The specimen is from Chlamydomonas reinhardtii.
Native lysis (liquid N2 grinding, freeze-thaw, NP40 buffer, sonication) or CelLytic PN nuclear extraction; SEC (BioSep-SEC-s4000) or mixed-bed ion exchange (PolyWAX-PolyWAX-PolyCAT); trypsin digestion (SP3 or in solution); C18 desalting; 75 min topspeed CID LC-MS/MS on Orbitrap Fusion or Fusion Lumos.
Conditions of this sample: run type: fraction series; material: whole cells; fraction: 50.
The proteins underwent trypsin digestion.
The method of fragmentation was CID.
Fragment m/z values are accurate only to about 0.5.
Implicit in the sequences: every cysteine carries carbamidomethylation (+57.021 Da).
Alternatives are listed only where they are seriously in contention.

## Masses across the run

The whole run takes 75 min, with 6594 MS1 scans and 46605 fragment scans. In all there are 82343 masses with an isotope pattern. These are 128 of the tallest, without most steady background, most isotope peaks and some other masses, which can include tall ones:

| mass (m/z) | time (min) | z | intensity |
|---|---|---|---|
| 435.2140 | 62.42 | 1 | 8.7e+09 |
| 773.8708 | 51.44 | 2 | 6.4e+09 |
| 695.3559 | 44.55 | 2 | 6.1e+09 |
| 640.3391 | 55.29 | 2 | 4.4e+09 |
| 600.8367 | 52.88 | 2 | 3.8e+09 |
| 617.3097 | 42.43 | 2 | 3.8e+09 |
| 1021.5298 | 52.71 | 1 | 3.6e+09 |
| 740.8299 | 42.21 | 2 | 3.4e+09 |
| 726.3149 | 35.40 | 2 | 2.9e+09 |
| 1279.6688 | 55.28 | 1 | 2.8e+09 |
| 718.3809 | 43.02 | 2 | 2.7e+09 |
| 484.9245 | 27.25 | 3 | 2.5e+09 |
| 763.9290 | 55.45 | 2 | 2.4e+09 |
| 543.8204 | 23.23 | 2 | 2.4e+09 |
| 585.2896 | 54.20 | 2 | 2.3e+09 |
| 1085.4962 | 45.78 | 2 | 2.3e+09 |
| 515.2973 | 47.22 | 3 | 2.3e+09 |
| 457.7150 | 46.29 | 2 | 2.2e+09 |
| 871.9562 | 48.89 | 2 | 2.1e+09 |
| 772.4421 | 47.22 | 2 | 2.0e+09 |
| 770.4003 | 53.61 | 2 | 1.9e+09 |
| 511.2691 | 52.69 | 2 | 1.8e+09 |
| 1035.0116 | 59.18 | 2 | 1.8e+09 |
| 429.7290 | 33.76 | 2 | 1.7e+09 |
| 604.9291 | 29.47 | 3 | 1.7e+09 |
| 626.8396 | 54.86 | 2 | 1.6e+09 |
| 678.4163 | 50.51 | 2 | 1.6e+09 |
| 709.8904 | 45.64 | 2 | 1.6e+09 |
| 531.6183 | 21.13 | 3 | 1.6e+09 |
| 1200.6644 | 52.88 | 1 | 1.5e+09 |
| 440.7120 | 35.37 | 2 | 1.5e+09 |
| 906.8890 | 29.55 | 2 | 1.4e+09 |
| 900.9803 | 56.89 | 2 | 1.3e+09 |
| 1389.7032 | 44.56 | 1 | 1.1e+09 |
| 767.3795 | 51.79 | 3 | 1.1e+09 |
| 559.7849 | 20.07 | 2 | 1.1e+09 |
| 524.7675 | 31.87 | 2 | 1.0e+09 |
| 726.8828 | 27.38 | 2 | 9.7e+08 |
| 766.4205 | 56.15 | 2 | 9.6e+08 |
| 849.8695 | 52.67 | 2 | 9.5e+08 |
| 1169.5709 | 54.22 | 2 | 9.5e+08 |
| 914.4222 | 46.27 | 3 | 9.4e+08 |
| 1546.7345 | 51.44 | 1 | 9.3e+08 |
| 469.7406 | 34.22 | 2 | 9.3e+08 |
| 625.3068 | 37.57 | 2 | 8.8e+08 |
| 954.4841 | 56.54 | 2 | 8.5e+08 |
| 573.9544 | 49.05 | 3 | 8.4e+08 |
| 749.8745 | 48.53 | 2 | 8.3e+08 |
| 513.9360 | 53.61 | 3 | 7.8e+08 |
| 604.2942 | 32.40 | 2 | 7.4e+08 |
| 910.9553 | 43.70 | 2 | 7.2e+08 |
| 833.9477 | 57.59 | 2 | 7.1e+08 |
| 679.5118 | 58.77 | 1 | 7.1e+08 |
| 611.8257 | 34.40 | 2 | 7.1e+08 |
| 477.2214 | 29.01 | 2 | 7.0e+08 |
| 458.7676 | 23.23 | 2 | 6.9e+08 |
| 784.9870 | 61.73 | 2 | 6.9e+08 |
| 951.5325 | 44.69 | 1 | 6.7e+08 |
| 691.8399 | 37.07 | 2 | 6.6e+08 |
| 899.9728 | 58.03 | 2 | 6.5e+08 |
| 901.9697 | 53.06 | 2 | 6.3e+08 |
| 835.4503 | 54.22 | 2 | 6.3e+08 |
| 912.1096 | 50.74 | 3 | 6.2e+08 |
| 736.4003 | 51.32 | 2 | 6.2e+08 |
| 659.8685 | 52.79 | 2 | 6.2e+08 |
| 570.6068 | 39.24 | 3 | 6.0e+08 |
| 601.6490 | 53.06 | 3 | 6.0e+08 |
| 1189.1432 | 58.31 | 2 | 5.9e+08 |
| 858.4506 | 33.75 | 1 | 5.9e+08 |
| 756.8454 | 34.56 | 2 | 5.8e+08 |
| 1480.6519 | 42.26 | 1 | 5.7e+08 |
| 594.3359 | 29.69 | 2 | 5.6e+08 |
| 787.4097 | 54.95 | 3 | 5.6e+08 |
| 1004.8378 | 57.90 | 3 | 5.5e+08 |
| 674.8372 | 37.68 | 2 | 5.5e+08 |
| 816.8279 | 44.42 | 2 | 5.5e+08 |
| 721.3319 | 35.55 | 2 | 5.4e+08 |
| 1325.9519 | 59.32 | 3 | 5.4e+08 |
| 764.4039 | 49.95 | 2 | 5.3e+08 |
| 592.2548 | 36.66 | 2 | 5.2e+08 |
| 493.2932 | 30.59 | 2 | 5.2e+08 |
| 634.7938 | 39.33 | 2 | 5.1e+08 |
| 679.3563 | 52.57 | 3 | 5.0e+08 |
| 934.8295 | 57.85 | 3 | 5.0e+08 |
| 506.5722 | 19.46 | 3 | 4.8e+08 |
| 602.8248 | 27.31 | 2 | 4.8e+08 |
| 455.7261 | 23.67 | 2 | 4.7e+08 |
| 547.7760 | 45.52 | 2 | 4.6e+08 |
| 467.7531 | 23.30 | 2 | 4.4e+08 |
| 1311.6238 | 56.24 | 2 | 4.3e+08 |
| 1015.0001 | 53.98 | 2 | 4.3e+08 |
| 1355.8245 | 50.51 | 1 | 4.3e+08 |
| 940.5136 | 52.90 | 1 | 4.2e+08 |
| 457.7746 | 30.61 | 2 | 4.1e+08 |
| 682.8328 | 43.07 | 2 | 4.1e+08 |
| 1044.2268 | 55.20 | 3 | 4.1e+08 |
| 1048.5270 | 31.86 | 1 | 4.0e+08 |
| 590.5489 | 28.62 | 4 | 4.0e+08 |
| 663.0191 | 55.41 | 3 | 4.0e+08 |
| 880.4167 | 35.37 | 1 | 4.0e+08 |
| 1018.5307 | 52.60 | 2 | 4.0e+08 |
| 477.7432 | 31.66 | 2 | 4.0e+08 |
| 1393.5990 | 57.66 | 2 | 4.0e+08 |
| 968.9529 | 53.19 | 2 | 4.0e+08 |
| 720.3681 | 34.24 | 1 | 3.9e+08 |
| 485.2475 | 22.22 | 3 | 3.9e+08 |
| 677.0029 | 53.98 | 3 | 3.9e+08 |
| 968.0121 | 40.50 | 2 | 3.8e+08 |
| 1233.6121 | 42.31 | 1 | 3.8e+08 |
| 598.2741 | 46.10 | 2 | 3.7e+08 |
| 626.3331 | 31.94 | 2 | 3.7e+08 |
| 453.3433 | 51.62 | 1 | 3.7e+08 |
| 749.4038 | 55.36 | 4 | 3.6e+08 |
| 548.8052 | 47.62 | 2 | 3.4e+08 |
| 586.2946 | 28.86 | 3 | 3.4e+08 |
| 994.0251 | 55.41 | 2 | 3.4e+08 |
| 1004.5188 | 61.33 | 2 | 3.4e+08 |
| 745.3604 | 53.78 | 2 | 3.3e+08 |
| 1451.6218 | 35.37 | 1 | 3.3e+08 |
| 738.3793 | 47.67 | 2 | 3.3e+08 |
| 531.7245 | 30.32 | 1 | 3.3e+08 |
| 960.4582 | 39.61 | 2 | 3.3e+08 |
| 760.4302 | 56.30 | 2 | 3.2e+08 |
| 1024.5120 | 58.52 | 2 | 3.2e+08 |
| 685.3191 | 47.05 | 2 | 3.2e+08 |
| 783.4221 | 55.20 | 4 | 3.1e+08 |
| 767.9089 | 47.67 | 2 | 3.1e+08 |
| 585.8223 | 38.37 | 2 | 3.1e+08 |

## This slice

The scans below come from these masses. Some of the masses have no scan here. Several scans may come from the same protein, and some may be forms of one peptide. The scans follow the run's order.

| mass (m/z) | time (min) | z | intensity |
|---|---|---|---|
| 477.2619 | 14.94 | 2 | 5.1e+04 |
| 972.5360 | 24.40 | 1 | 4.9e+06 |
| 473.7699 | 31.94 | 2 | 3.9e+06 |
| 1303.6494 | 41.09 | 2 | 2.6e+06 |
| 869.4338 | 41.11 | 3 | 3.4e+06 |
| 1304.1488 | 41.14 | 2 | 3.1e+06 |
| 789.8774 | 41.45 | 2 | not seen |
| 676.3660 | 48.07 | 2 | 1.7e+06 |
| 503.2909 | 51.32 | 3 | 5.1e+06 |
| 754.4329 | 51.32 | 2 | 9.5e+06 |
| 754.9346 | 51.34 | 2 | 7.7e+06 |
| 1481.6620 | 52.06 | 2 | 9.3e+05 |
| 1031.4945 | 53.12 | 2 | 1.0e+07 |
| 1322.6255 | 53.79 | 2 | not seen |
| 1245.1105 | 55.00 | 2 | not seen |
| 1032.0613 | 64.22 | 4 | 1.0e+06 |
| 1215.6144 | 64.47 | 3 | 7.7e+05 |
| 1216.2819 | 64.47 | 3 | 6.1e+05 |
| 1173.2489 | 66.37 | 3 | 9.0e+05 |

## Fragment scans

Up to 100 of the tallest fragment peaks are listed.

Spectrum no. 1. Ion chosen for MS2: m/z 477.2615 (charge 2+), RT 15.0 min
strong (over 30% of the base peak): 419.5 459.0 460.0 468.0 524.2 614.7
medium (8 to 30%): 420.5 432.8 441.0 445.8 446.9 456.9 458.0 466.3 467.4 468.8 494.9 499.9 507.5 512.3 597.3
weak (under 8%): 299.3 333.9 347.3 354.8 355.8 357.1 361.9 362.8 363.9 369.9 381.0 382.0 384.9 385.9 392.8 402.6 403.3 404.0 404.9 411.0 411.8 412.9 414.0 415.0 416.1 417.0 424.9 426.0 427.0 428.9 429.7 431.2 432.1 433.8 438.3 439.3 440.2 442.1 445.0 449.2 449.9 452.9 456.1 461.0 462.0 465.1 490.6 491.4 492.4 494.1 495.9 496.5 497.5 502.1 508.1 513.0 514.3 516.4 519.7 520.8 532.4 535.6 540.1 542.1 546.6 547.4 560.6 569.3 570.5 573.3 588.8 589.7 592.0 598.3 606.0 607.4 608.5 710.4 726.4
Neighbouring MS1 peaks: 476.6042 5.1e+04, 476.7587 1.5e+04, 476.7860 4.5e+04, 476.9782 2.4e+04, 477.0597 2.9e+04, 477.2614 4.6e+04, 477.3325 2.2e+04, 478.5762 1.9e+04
Peptide call: LNEHLATR - 0.90
Protein: tRNA-binding domain-containing protein (CHLRE_03g145967v5, A0A2K3DVD7)
Explained peaks: parent-H2O++ (468.0); y5 (597.3); y6 (726.4)

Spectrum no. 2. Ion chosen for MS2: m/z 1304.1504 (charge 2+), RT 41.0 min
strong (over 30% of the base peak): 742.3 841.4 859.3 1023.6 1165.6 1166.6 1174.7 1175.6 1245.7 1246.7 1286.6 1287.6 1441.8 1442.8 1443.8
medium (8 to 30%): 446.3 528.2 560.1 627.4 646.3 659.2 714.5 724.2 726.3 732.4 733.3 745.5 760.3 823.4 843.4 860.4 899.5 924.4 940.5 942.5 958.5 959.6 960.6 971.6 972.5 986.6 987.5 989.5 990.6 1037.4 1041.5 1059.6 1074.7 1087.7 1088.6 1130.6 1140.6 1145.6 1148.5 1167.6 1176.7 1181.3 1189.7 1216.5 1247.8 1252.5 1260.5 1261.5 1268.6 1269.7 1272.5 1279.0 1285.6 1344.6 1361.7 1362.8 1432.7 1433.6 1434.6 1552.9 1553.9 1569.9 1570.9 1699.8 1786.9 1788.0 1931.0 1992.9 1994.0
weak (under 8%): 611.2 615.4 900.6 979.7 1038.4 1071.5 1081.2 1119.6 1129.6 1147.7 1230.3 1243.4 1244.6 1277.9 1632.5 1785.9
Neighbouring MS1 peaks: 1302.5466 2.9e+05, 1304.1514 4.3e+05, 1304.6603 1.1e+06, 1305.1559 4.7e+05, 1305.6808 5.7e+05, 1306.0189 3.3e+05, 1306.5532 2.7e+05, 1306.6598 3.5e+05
Peptide call: FVAQACGSSEQPVASTSGQ(+0.98)VQLVAGK - 0.60; alternatively FVAQACGSSEQPVASTSGQVQLVAGK via the M+1 peak - 0.30
Protein: tRNA-binding domain-containing protein (CHLRE_03g145967v5, A0A2K3DVD7)
Explained peaks, taking the likeliest candidate: b4 (446.3); y6 (615.4); y7 (714.5); y8 (843.4); y9 (900.6); y11-NH3 (1071.5); y11 (1088.6); y23++ (1145.6); b11-H2O (1147.7); b11-NH3 (1148.5); b11 (1165.6); b11 13C (1166.6); y24++ (1181.3); y13 (1246.7); y13 13C (1247.8); b13-NH3 (1344.6); b13 (1361.7); b13 13C (1362.8); b14 (1432.7); b14 13C (1433.6); y15 (1442.8); y15 13C (1443.8); y16-H2O (1552.9); y16-NH3 (1553.9); y16 (1570.9); y17 (1699.8); y18 (1786.9); y18 13C (1788.0); y20 (1931.0); b20 (1992.9); b20 13C (1994.0)

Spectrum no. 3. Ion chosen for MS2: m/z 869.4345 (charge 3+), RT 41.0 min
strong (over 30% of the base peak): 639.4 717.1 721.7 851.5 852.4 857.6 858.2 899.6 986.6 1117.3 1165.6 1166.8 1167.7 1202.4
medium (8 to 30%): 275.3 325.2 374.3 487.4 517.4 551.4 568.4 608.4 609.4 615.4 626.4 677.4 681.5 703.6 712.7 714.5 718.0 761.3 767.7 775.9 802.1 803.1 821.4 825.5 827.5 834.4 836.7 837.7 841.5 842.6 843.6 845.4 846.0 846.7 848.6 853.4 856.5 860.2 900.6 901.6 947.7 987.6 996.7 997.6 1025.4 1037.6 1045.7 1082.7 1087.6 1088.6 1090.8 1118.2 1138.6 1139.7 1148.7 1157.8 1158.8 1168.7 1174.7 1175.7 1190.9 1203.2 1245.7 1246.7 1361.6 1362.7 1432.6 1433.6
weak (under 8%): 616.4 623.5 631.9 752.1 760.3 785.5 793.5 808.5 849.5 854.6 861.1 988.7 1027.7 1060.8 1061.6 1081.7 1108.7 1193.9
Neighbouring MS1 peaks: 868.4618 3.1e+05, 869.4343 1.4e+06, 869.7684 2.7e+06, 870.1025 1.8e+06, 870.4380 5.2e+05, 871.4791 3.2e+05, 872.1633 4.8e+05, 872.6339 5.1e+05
Peptide call: FVAQACGSSEQPVASTSGQVQLVAGK - 0.99
Protein: tRNA-binding domain-containing protein (CHLRE_03g145967v5, A0A2K3DVD7)
Explained peaks: y3 (275.3); y4 (374.3); y5 (487.4); b5 (517.4); y6 (615.4); y6 13C (616.4); y13++ (623.5); b12++ (631.9); b6 (677.4); b13++ (681.5); y7 (714.5); b14++ (717.1); y15++ (721.7); y16++ (785.5); a8 (793.5); b8 (821.4); y8 (842.6); y8 13C (843.6); y9 (899.6); y9 13C (900.6); y10 (986.6); y10 13C (987.6); b20++ (996.7); b10 (1037.6); y21++ (1045.7); b21++ (1060.8); y11 (1087.6); y11 13C (1088.6); b22++ (1117.3); b23-H2O++ or y12-NH3 (1157.8); b11 (1165.6); b23++ (1166.8); y12 (1174.7); y12 13C (1175.7); b24++ (1202.4); y13 or b12-NH3 (1245.7); b13 (1361.6); b13 13C (1362.7); b14 (1432.6); b14 13C (1433.6)

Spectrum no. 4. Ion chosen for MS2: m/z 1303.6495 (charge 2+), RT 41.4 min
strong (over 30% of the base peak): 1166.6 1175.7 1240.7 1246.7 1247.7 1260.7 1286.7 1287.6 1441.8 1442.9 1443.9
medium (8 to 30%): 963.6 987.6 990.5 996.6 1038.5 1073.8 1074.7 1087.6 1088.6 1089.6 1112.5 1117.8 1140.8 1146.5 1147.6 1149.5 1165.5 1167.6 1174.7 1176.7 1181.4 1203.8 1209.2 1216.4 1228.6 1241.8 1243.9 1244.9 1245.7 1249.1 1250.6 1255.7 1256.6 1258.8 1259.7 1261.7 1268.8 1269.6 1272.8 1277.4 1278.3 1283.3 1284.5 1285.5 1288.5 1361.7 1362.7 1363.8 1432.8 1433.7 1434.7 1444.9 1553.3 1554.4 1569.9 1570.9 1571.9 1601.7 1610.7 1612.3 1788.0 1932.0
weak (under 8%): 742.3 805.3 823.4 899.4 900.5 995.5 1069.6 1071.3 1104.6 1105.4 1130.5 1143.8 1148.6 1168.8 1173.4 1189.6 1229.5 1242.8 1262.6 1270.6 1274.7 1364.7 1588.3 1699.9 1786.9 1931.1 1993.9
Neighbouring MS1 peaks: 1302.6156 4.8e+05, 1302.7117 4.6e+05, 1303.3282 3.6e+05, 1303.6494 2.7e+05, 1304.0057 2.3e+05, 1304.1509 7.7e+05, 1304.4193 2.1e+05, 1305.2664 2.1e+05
Same neutral mass as scan 3, at another charge and at about the same time. Shared peaks include scan 3's b11, b13, b14, y9, y11 and y12.
Peptide call: FVAQACGSSEQPVASTSGQVQLVAGK - 0.90
Protein: tRNA-binding domain-containing protein (CHLRE_03g145967v5, A0A2K3DVD7)
Explained peaks: y9 (899.4); y11-H2O (1069.6); y11 (1087.6); b11 (1165.5); y12 (1174.7); y13 (1245.7); b13 (1361.7); b14 (1432.8); y15 (1441.8); y16 (1569.9); y16 13C (1570.9)

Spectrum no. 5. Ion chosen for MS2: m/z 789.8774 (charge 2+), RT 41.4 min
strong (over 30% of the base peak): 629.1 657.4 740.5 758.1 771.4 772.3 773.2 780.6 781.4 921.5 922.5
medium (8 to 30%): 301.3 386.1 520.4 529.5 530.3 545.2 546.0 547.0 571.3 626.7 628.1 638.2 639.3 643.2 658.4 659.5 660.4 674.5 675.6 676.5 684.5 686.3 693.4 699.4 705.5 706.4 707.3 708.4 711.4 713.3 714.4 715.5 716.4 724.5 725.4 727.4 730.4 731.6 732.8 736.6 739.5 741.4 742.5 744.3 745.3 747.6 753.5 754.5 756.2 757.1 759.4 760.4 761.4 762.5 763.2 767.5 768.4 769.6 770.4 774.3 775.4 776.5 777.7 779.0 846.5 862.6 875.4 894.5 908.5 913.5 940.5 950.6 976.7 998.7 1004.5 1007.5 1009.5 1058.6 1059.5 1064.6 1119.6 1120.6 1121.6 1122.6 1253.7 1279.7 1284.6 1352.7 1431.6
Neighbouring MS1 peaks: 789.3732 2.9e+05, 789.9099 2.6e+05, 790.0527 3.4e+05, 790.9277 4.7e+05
Peptide call: VGFTDHPADCLAFK via the M+1 peak - 0.99
Protein: Uncharacterized protein (CHLRE_06g308450v5, A0A2K3DRH6)
Explained peaks: b5 (520.4); b6 (657.4); y12++ (711.4); y6 (753.5); parent-H2O++ (780.6); y8 (921.5); y8 13C (922.5); b9 (940.5); y9 (1058.6); y9 13C (1059.5); b12 (1284.6); b13 (1431.6)

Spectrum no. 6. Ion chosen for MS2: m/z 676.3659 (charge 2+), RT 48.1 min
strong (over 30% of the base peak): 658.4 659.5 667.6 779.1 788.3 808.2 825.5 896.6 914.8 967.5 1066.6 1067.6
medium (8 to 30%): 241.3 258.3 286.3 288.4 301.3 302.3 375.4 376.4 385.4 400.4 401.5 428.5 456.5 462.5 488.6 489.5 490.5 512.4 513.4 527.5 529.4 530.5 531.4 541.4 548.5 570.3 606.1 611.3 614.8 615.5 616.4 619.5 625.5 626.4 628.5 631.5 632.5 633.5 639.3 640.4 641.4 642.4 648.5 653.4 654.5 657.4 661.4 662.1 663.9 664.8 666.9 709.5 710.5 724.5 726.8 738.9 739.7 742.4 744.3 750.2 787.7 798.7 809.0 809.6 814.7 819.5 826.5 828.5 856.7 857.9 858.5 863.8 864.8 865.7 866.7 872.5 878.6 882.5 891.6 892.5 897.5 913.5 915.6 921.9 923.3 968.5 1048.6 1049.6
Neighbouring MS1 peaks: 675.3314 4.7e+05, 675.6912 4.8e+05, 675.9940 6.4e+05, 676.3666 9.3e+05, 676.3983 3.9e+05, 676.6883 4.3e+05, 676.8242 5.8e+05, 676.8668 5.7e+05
Peptide call: WVVAATVYESVK - 0.99
Protein: Uncharacterized protein (CHLRE_06g308450v5, A0A2K3DRH6)
Explained peaks: b2 (286.3); b3 (385.4); y4 (462.5); b5 (527.5); y5 (625.5); y5 13C (626.4); b6 (628.5); parent-H2O++ (667.6); b7-H2O (709.5); b7-H2O 13C (710.5); y6 (724.5); y7 (825.5); y7 13C (826.5); b8-H2O (872.5); y8-H2O (878.6); y8 (896.6); y8 13C (897.5); y9 (967.5); y9 13C (968.5); y10-H2O (1048.6); y10 (1066.6); y10 13C (1067.6)

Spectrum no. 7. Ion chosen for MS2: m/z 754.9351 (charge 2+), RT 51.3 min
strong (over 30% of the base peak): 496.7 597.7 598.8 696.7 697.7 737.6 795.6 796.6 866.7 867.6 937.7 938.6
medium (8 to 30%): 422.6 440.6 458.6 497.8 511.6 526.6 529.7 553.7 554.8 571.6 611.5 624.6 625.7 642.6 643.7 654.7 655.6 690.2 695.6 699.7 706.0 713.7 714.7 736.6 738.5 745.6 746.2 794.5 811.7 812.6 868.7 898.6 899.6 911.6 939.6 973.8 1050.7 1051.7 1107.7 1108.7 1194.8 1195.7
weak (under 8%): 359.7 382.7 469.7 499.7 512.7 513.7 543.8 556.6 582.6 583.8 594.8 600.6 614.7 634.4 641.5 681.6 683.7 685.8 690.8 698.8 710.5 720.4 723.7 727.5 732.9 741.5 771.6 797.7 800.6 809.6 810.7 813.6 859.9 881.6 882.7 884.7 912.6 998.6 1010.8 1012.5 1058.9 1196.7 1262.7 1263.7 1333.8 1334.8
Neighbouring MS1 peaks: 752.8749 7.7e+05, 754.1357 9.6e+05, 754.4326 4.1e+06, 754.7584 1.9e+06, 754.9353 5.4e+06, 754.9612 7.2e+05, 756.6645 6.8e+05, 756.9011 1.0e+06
Peptide call: EAISGLAAVVTHLAR via the M+1 peak - 0.99
Protein: tRNA-binding domain-containing protein (CHLRE_03g145967v5, A0A2K3DVD7)
Explained peaks: y4 (496.7); y4 13C (497.8); b6 (571.6); y5 (597.7); b7 (642.6); y13++ (654.7); y14++ (690.2); b8-H2O (695.6); y6 (696.7); y6 13C (697.7); b8 (713.7); b8 13C (714.7); parent-H2O++ (745.6); b9-H2O (794.5); y7 (795.6); y7 13C (796.6); y8 (866.7); y8 13C (867.6); b10 (911.6); b10 13C (912.6); y9 (937.7); y9 13C (938.6); y10 (1050.7); y10 13C (1051.7); y11 (1107.7); y11 13C (1108.7); y12 (1194.8); y12 13C (1195.7); b13 (1262.7); b13 13C (1263.7); b14 (1333.8)

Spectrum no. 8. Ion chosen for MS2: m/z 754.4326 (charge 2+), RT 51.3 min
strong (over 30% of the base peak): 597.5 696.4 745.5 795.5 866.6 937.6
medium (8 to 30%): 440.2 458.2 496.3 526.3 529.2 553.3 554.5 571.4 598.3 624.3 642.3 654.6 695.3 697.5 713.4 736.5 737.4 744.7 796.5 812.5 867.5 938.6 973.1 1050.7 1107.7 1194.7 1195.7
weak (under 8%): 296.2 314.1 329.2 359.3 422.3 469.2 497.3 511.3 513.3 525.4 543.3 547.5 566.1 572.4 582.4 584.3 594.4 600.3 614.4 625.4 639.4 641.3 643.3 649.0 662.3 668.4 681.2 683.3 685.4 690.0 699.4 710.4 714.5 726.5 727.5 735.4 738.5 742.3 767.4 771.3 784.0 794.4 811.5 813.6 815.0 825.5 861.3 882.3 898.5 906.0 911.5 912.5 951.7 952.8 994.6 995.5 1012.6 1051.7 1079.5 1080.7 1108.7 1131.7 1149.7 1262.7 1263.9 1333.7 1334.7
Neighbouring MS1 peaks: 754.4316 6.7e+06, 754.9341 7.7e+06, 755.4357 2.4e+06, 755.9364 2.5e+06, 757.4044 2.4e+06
Peptide call: EAISGLAAVVTHLAR - 0.99
Protein: tRNA-binding domain-containing protein (CHLRE_03g145967v5, A0A2K3DVD7)
Explained peaks: b3-H2O (296.2); b3 (314.1); y3 (359.3); b5-H2O (440.2); b5 (458.2); y4 (496.3); y4 13C (497.3); a6 (543.3); b6-H2O (553.3); b6 (571.4); b6 13C (572.4); y5 (597.5); y5 13C (598.3); a7 (614.4); b7-H2O (624.3); b7-H2O 13C (625.4); b7 (642.3); b7 13C (643.3); y13++ (654.6); a8 (685.4); b8-H2O (695.3); y6 (696.4); y6 13C (697.5); b8 (713.4); b8 13C (714.5); parent-H2O++ (745.5); b9-H2O (794.4); y7 (795.5); y7 13C (796.5); b9 (812.5); b9 13C (813.6); y8 (866.6); y8 13C (867.5); b10 (911.5); b10 13C (912.5); y9 (937.6); y9 13C (938.6); b11-H2O (994.6); b11 (1012.6); y10 (1050.7); y10 13C (1051.7); y11 (1107.7); y11 13C (1108.7); b12-H2O (1131.7); b12 (1149.7); y12 (1194.7); y12 13C (1195.7); b13 (1262.7); b13 13C (1263.9); b14 (1333.7); b14 13C (1334.7)

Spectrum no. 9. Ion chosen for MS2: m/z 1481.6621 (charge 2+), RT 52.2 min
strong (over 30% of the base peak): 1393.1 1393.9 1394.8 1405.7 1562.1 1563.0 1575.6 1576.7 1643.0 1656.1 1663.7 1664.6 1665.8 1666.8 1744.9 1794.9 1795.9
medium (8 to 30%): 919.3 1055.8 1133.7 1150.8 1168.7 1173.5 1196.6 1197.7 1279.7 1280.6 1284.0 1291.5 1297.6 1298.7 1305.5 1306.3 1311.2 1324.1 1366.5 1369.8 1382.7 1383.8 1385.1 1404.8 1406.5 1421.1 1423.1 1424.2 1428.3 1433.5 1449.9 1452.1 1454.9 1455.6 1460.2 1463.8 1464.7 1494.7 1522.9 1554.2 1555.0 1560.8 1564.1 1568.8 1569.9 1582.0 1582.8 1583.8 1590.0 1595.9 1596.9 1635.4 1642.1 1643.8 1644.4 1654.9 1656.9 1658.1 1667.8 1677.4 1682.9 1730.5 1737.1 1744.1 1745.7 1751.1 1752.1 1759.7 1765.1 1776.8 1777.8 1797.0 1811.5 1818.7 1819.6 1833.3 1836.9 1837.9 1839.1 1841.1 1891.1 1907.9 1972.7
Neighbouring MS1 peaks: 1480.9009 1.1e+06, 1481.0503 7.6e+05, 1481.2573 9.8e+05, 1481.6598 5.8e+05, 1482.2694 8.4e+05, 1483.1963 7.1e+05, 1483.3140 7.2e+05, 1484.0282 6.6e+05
Peptide call: ASQGGAFGMFTIEPADADASAGSSSAASTSGR - 0.90
Protein: Uncharacterized protein (CHLRE_06g308450v5, A0A2K3DRH6)
Explained peaks: b12 (1168.7); y14 (1196.6); b13-H2O (1279.7); b13-NH3 (1280.6); b13 (1297.6); b13 13C (1298.7); y16 (1382.7); y16 13C (1383.8); y18 (1568.8); y18 13C (1569.9); y19 (1665.8); y19 13C (1666.8); y20 (1794.9); y20 13C (1795.9); y21 (1907.9)

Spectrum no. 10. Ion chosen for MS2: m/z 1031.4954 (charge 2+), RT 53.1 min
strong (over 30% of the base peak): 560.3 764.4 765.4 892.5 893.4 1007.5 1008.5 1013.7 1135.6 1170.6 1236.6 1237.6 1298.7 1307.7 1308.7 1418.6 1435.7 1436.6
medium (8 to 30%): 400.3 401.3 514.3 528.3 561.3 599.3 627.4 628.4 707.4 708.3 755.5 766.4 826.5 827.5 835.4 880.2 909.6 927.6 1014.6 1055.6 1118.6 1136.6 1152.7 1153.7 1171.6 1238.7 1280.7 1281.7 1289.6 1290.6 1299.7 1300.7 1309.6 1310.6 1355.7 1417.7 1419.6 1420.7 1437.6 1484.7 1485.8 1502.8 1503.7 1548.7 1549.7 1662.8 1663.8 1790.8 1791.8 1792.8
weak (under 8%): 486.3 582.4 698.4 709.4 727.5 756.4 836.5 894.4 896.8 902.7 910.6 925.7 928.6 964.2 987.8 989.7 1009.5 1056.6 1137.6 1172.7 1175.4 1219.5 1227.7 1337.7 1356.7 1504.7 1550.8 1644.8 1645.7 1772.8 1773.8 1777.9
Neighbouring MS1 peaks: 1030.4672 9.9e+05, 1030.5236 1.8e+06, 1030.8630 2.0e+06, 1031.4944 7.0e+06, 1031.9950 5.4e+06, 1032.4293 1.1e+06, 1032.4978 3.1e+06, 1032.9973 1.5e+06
Peptide call: WVDLIQATQDGAGFCQPR - 0.99
Protein: tRNA-binding domain-containing protein (CHLRE_03g145967v5, A0A2K3DVD7)
Explained peaks: y3 (400.3); a4 (486.3); b4 (514.3); y4 (560.3); y4 13C (561.3); a5 (599.3); b5 (627.4); b5 13C (628.4); y5 (707.4); y5 13C (708.3); a6 (727.5); b6 (755.5); b6 13C (756.4); y6 (764.4); y6 13C (765.4); b7 (826.5); b7 13C (827.5); y7 (835.4); y7 13C (836.5); y8 (892.5); y8 13C (893.4); b8-H2O (909.6); b8 (927.6); b8 13C (928.6); y9 (1007.5); y9 13C (1008.5); b9 (1055.6); b9 13C (1056.6); y10 (1135.6); y10 13C (1136.6); b10-H2O (1152.7); b10-NH3 (1153.7); b10 (1170.6); b10 13C (1171.6); y11-NH3 (1219.5); b11 (1227.7); y11 (1236.6); y11 13C (1237.6); b12-H2O (1280.7); b12-H2O 13C (1281.7); y12-H2O (1289.6); b12 (1298.7); b12 13C (1299.7); y12 (1307.7); y12 13C (1308.7); b13-H2O (1337.7); b13 (1355.7); b13 13C (1356.7); y13-H2O (1417.7); y13-NH3 (1418.6); y13-NH3 13C (1419.6); y13 (1435.7); y13 13C (1436.6); b14-H2O (1484.7); b14-NH3 (1485.8); b14 (1502.8); b14 13C (1503.7); y14 (1548.7); y14 13C (1549.7); b15 (1662.8); b15 13C (1663.8); b16-H2O (1772.8); b16 (1790.8); b16 13C (1791.8)

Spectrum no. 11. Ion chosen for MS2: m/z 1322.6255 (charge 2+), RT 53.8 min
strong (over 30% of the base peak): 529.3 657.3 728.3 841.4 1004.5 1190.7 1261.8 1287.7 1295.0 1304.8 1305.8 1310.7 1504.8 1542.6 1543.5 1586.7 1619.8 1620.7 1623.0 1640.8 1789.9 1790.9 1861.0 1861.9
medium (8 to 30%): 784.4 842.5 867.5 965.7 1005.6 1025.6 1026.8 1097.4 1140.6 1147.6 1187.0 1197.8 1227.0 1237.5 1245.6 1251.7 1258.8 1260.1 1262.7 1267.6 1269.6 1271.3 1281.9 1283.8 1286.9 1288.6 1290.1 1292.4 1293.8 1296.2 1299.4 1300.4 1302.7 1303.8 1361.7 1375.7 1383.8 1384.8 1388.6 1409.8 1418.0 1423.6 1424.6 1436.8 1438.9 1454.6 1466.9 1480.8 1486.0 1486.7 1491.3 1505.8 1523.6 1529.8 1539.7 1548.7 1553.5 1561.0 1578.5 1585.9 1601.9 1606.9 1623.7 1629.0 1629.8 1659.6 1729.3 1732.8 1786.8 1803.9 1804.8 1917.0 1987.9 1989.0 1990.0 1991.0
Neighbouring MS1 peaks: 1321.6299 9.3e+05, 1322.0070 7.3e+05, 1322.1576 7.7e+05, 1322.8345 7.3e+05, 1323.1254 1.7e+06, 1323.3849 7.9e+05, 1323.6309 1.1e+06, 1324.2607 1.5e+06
Peptide call: APATWQEAGLDENAWYLAQPEGAR - 0.99
Protein: Uncharacterized protein (CHLRE_06g308450v5, A0A2K3DRH6)
Explained peaks: y5 (529.3); y6 (657.3); y7 (728.3); b7 (784.4); y8 (841.4); y8 13C (842.5); y9 (1004.5); y9 13C (1005.6); b10 (1025.6); b11 (1140.6); y10 (1190.7); y11 (1261.8); y11 13C (1262.7); b12 (1269.6); y12 (1375.7); b14 (1454.6); y13-H2O (1486.7); y13 (1504.8); y13 13C (1505.8); y14 (1619.8); y14 13C (1620.7); b15 (1640.8); y15 (1732.8); b16-NH3 (1786.8); y16 (1789.9); y16 13C (1790.9); b16 (1803.9); b16 13C (1804.8); y17 (1861.0); y17 13C (1861.9); b17 (1917.0); b18 (1987.9); b18 13C (1989.0); y18 (1990.0); y18 13C (1991.0)

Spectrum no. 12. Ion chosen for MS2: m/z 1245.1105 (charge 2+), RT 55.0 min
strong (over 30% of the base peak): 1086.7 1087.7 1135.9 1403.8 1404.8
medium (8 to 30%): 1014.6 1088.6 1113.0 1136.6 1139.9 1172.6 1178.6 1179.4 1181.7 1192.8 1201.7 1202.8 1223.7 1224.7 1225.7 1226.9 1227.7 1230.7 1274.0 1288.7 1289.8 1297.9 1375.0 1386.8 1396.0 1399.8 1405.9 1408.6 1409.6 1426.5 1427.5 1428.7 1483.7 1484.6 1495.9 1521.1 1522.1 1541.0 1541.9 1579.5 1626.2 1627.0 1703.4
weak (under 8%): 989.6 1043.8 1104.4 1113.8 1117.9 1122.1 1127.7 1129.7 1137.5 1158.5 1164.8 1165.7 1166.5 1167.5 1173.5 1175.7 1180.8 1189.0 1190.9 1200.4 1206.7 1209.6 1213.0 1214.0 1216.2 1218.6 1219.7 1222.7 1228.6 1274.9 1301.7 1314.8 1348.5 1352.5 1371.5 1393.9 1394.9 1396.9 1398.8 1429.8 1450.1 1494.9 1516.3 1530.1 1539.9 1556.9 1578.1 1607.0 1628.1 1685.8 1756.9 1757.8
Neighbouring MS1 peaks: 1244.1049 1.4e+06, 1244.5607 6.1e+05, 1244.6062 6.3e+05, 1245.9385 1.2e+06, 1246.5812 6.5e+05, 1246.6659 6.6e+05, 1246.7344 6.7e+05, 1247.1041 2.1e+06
Peptide call: VSAAQYIAEQNLDPPMCEILAR - 0.90
Protein: Uncharacterized protein (CHLRE_06g308450v5, A0A2K3DRH6)
Explained peaks: y8 (989.6); y9 (1086.7); y9 13C (1087.7); b11 (1175.7); y10 (1201.7); y10 13C (1202.8); b12 (1288.7); b12 13C (1289.8); y11 (1314.8); b13-NH3 (1386.8); b13 (1403.8); b13 13C (1404.8); y13-NH3 (1539.9); y13 (1556.9); y14 (1685.8); y15 (1756.9); y15 13C (1757.8)

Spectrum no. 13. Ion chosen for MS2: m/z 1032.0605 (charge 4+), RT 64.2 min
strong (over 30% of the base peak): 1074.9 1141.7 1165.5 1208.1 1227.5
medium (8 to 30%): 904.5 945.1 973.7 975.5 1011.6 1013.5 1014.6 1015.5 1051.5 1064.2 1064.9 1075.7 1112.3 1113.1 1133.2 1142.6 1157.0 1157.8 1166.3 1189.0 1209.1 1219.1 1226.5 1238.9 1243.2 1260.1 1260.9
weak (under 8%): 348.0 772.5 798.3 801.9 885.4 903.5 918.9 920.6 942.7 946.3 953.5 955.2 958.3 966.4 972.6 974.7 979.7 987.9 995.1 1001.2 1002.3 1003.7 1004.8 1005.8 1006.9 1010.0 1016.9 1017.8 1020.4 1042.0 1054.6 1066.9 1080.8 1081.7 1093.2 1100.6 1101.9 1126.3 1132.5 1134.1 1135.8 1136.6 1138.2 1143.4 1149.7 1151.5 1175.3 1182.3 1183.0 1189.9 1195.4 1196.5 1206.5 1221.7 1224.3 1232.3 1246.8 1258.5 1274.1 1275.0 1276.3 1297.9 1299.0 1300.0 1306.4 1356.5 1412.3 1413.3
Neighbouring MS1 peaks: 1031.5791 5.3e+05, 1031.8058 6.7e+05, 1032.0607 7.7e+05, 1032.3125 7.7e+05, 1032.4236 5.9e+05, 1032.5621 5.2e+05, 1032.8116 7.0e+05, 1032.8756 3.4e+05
Peptide call: SFLVGGAASLADLVIYALVHPAAVTFPAAQTLHFCNLLR via the M+1 peak - 0.98
Protein: tRNA-binding domain-containing protein (CHLRE_03g145967v5, A0A2K3DVD7)
Explained peaks: b10-H2O (885.4); b10 (903.5); y24+++ (904.5); y19++ (1064.2); y29+++ or b22-H2O++ (1074.9); y30+++ (1112.3); y31+++ (1141.7); y21++ (1182.3); y33+++ (1189.0); y34+++ (1208.1); b25++ (1219.1); y22++ (1238.9); y36+++ (1260.1)

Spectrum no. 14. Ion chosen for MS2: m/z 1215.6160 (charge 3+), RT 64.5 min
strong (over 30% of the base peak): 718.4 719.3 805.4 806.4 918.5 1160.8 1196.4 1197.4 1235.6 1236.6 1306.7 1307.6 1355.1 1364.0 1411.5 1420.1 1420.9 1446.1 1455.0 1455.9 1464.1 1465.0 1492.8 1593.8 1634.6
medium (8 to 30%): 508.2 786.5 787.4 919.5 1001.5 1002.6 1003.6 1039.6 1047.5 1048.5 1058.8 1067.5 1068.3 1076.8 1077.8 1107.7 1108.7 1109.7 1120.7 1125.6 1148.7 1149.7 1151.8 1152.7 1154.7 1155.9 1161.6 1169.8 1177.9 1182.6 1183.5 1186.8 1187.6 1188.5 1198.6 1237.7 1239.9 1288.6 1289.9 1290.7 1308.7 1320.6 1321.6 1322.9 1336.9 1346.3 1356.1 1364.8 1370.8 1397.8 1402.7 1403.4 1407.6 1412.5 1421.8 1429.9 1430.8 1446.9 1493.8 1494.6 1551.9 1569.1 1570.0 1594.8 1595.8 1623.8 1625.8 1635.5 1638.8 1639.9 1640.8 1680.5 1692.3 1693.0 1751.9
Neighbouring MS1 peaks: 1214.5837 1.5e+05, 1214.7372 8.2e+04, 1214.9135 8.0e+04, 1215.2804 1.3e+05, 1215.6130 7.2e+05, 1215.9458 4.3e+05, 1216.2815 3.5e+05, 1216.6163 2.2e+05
Peptide call: KDALLGSTPELQAQVAEWLTWASTELSPLMDDK via the M+1 peak - 0.98
Protein: tRNA-binding domain-containing protein (CHLRE_03g145967v5, A0A2K3DVD7)
Explained peaks: y4 (508.2); y6 (718.4); y6 13C (719.3); b8 (786.5); y7-H2O (787.4); y7 (805.4); y7 13C (806.4); y8 (918.5); y8 13C (919.5); y9 (1047.5); y9 13C (1048.5); b20++ (1076.8); b11-H2O (1107.7); b11 (1125.6); y10 (1148.7); y10 13C (1149.7); y20++ (1160.8); b21++ (1169.8); y21++ (1196.4); y11 (1235.6); y11 13C (1236.6); y12-H2O (1288.6); y12 (1306.7); y12 13C (1307.6); b25++ (1364.0); b26++ (1420.1); y25++ (1429.9); b27-H2O++ (1455.0); b27++ (1464.1); y13 (1492.8); y13 13C (1493.8); b15 (1551.9); b29++ (1569.1); y14 (1593.8); y14 13C (1594.8); b30++ (1634.6); b17 (1751.9)

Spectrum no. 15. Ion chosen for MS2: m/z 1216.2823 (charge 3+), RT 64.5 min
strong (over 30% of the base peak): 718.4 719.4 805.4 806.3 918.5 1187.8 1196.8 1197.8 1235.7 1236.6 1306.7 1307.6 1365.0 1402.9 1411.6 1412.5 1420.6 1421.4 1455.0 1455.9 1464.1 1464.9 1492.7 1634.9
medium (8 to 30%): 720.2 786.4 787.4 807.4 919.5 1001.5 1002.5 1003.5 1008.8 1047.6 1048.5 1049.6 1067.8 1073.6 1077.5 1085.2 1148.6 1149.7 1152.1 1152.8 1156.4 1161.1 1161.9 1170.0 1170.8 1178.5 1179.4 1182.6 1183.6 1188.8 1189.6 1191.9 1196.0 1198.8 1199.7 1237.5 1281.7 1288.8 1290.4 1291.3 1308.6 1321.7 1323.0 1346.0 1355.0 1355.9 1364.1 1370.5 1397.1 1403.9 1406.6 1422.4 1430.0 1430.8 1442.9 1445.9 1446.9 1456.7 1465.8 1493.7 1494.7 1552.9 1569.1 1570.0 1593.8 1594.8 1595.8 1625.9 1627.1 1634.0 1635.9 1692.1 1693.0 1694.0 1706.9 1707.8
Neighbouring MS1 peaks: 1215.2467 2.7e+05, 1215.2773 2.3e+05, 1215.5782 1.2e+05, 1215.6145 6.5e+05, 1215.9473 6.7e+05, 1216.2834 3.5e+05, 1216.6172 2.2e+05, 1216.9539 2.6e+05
Peptide call: KDALLGSTPELQAQVAEWLTWASTELSPLMDDK via the M+3 peak - 0.70; alternatively KDALLGSTPELQ(+0.98)AQVAEWLTWASTELSPLMDDK via the M+2 peak - 0.10; alternatively KDALLGSTPELQAQ(+0.98)VAEWLTWASTELSPLMDDK via the M+2 peak - 0.10
Protein: tRNA-binding domain-containing protein (CHLRE_03g145967v5, A0A2K3DVD7)
Explained peaks, taking the likeliest candidate: y6 (718.4); y6 13C (719.4); b8 (786.4); y7-H2O (787.4); y7 (805.4); y7 13C (806.3); y8 (918.5); y9 (1047.6); y9 13C (1048.5); y10 (1148.6); y10 13C (1149.7); y11 (1235.7); y11 13C (1236.6); y12 (1306.7); y12 13C (1307.6); b26++ (1420.6); y25++ (1430.0); b27++ (1464.1); y13 (1492.7); y13 13C (1493.7); b29++ (1569.1); y14 (1593.8); y14 13C (1594.8); b31++ or y31-H2O++ (1692.1); y15 (1706.9); y15 13C (1707.8)

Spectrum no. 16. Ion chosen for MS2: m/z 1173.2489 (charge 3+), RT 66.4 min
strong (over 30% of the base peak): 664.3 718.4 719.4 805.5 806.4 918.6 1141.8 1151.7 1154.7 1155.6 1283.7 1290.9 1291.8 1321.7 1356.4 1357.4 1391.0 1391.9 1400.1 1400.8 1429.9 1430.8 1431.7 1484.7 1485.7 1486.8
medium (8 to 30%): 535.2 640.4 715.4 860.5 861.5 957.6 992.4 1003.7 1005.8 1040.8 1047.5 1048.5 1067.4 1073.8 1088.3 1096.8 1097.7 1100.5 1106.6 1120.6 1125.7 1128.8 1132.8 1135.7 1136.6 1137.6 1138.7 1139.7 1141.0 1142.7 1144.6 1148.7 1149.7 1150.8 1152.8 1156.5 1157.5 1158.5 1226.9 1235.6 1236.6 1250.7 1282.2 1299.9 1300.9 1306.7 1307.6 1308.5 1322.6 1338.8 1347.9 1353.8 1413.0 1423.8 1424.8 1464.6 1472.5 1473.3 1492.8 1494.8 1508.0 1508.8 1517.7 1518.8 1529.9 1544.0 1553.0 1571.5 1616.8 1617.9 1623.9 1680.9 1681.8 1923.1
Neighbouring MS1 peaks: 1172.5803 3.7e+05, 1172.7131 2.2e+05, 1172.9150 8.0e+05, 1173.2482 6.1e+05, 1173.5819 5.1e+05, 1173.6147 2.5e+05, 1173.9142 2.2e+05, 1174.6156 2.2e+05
Peptide call: DALLGSTPELQAQVAEWLTWASTELSPLMDDK via the M+2 peak - 0.90
Protein: tRNA-binding domain-containing protein (CHLRE_03g145967v5, A0A2K3DVD7)
Explained peaks: b7-H2O (640.4); y6 (718.4); y6 13C (719.4); y7 (805.5); y7 13C (806.4); y8 (918.6); y9 (1047.5); y19++ or b20-H2O++ (1096.8); b11 (1125.7); b21++ (1141.0); y10 (1148.7); y10 13C (1149.7); y11 (1235.6); y11 13C (1236.6); b24-H2O++ (1290.9); b24++ (1299.9); y12 (1306.7); y12 13C (1307.6); b25++ (1356.4); b26-H2O++ (1391.0); b26++ (1400.1); b14 (1423.8); b14 13C (1424.8); y25++ (1429.9); y13 (1492.8); b15 (1494.8); b16 (1623.9); b18 (1923.1)

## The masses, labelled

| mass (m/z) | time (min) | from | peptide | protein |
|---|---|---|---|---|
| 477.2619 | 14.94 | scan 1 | LNEHLATR | tRNA-binding domain-containing protein (A0A2K3DVD7) |
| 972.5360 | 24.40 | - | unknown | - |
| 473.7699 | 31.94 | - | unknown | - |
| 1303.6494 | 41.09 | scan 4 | FVAQACGSSEQPVASTSGQVQLVAGK | tRNA-binding domain-containing protein (A0A2K3DVD7) |
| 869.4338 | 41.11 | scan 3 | FVAQACGSSEQPVASTSGQVQLVAGK | tRNA-binding domain-containing protein (A0A2K3DVD7) |
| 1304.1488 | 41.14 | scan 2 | FVAQACGSSEQPVASTSGQ(+0.98)VQLVAGK (uncertain) | tRNA-binding domain-containing protein (A0A2K3DVD7) |
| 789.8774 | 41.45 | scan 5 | VGFTDHPADCLAFK via the M+1 peak | Uncharacterized protein (A0A2K3DRH6) |
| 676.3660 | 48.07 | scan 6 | WVVAATVYESVK | Uncharacterized protein (A0A2K3DRH6) |
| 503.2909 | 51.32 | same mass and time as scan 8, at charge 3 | EAISGLAAVVTHLAR | tRNA-binding domain-containing protein (A0A2K3DVD7) |
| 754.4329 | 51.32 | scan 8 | EAISGLAAVVTHLAR | tRNA-binding domain-containing protein (A0A2K3DVD7) |
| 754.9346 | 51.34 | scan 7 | EAISGLAAVVTHLAR via the M+1 peak | tRNA-binding domain-containing protein (A0A2K3DVD7) |
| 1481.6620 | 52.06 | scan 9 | ASQGGAFGMFTIEPADADASAGSSSAASTSGR | Uncharacterized protein (A0A2K3DRH6) |
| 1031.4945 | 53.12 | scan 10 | WVDLIQATQDGAGFCQPR | tRNA-binding domain-containing protein (A0A2K3DVD7) |
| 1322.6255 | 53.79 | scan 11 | APATWQEAGLDENAWYLAQPEGAR | Uncharacterized protein (A0A2K3DRH6) |
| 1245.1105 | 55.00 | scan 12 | VSAAQYIAEQNLDPPMCEILAR | Uncharacterized protein (A0A2K3DRH6) |
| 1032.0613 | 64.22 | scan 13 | SFLVGGAASLADLVIYALVHPAAVTFPAAQTLHFCNLLR via the M+1 peak | tRNA-binding domain-containing protein (A0A2K3DVD7) |
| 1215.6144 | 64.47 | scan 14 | KDALLGSTPELQAQVAEWLTWASTELSPLMDDK via the M+1 peak | tRNA-binding domain-containing protein (A0A2K3DVD7) |
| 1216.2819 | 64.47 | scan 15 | KDALLGSTPELQAQVAEWLTWASTELSPLMDDK via the M+3 peak (uncertain) | tRNA-binding domain-containing protein (A0A2K3DVD7) |
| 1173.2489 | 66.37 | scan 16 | DALLGSTPELQAQVAEWLTWASTELSPLMDDK via the M+2 peak | tRNA-binding domain-containing protein (A0A2K3DVD7) |

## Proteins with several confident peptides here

- Scans 1, 2, 3, 4, 7, 8, 10, 13, 14, 15 and 16: 7 peptides of tRNA-binding domain-containing protein (CHLRE_03g145967v5, A0A2K3DVD7). These scans cover residues 12-52, 57-89 and 93-157 of its 443 residues.
- Scans 5, 6, 9, 11 and 12: 5 peptides of Uncharacterized protein (CHLRE_06g308450v5, A0A2K3DRH6). These scans cover residues 135-146, 179-200, 213-226, 316-347 and 411-434 of its 480 residues.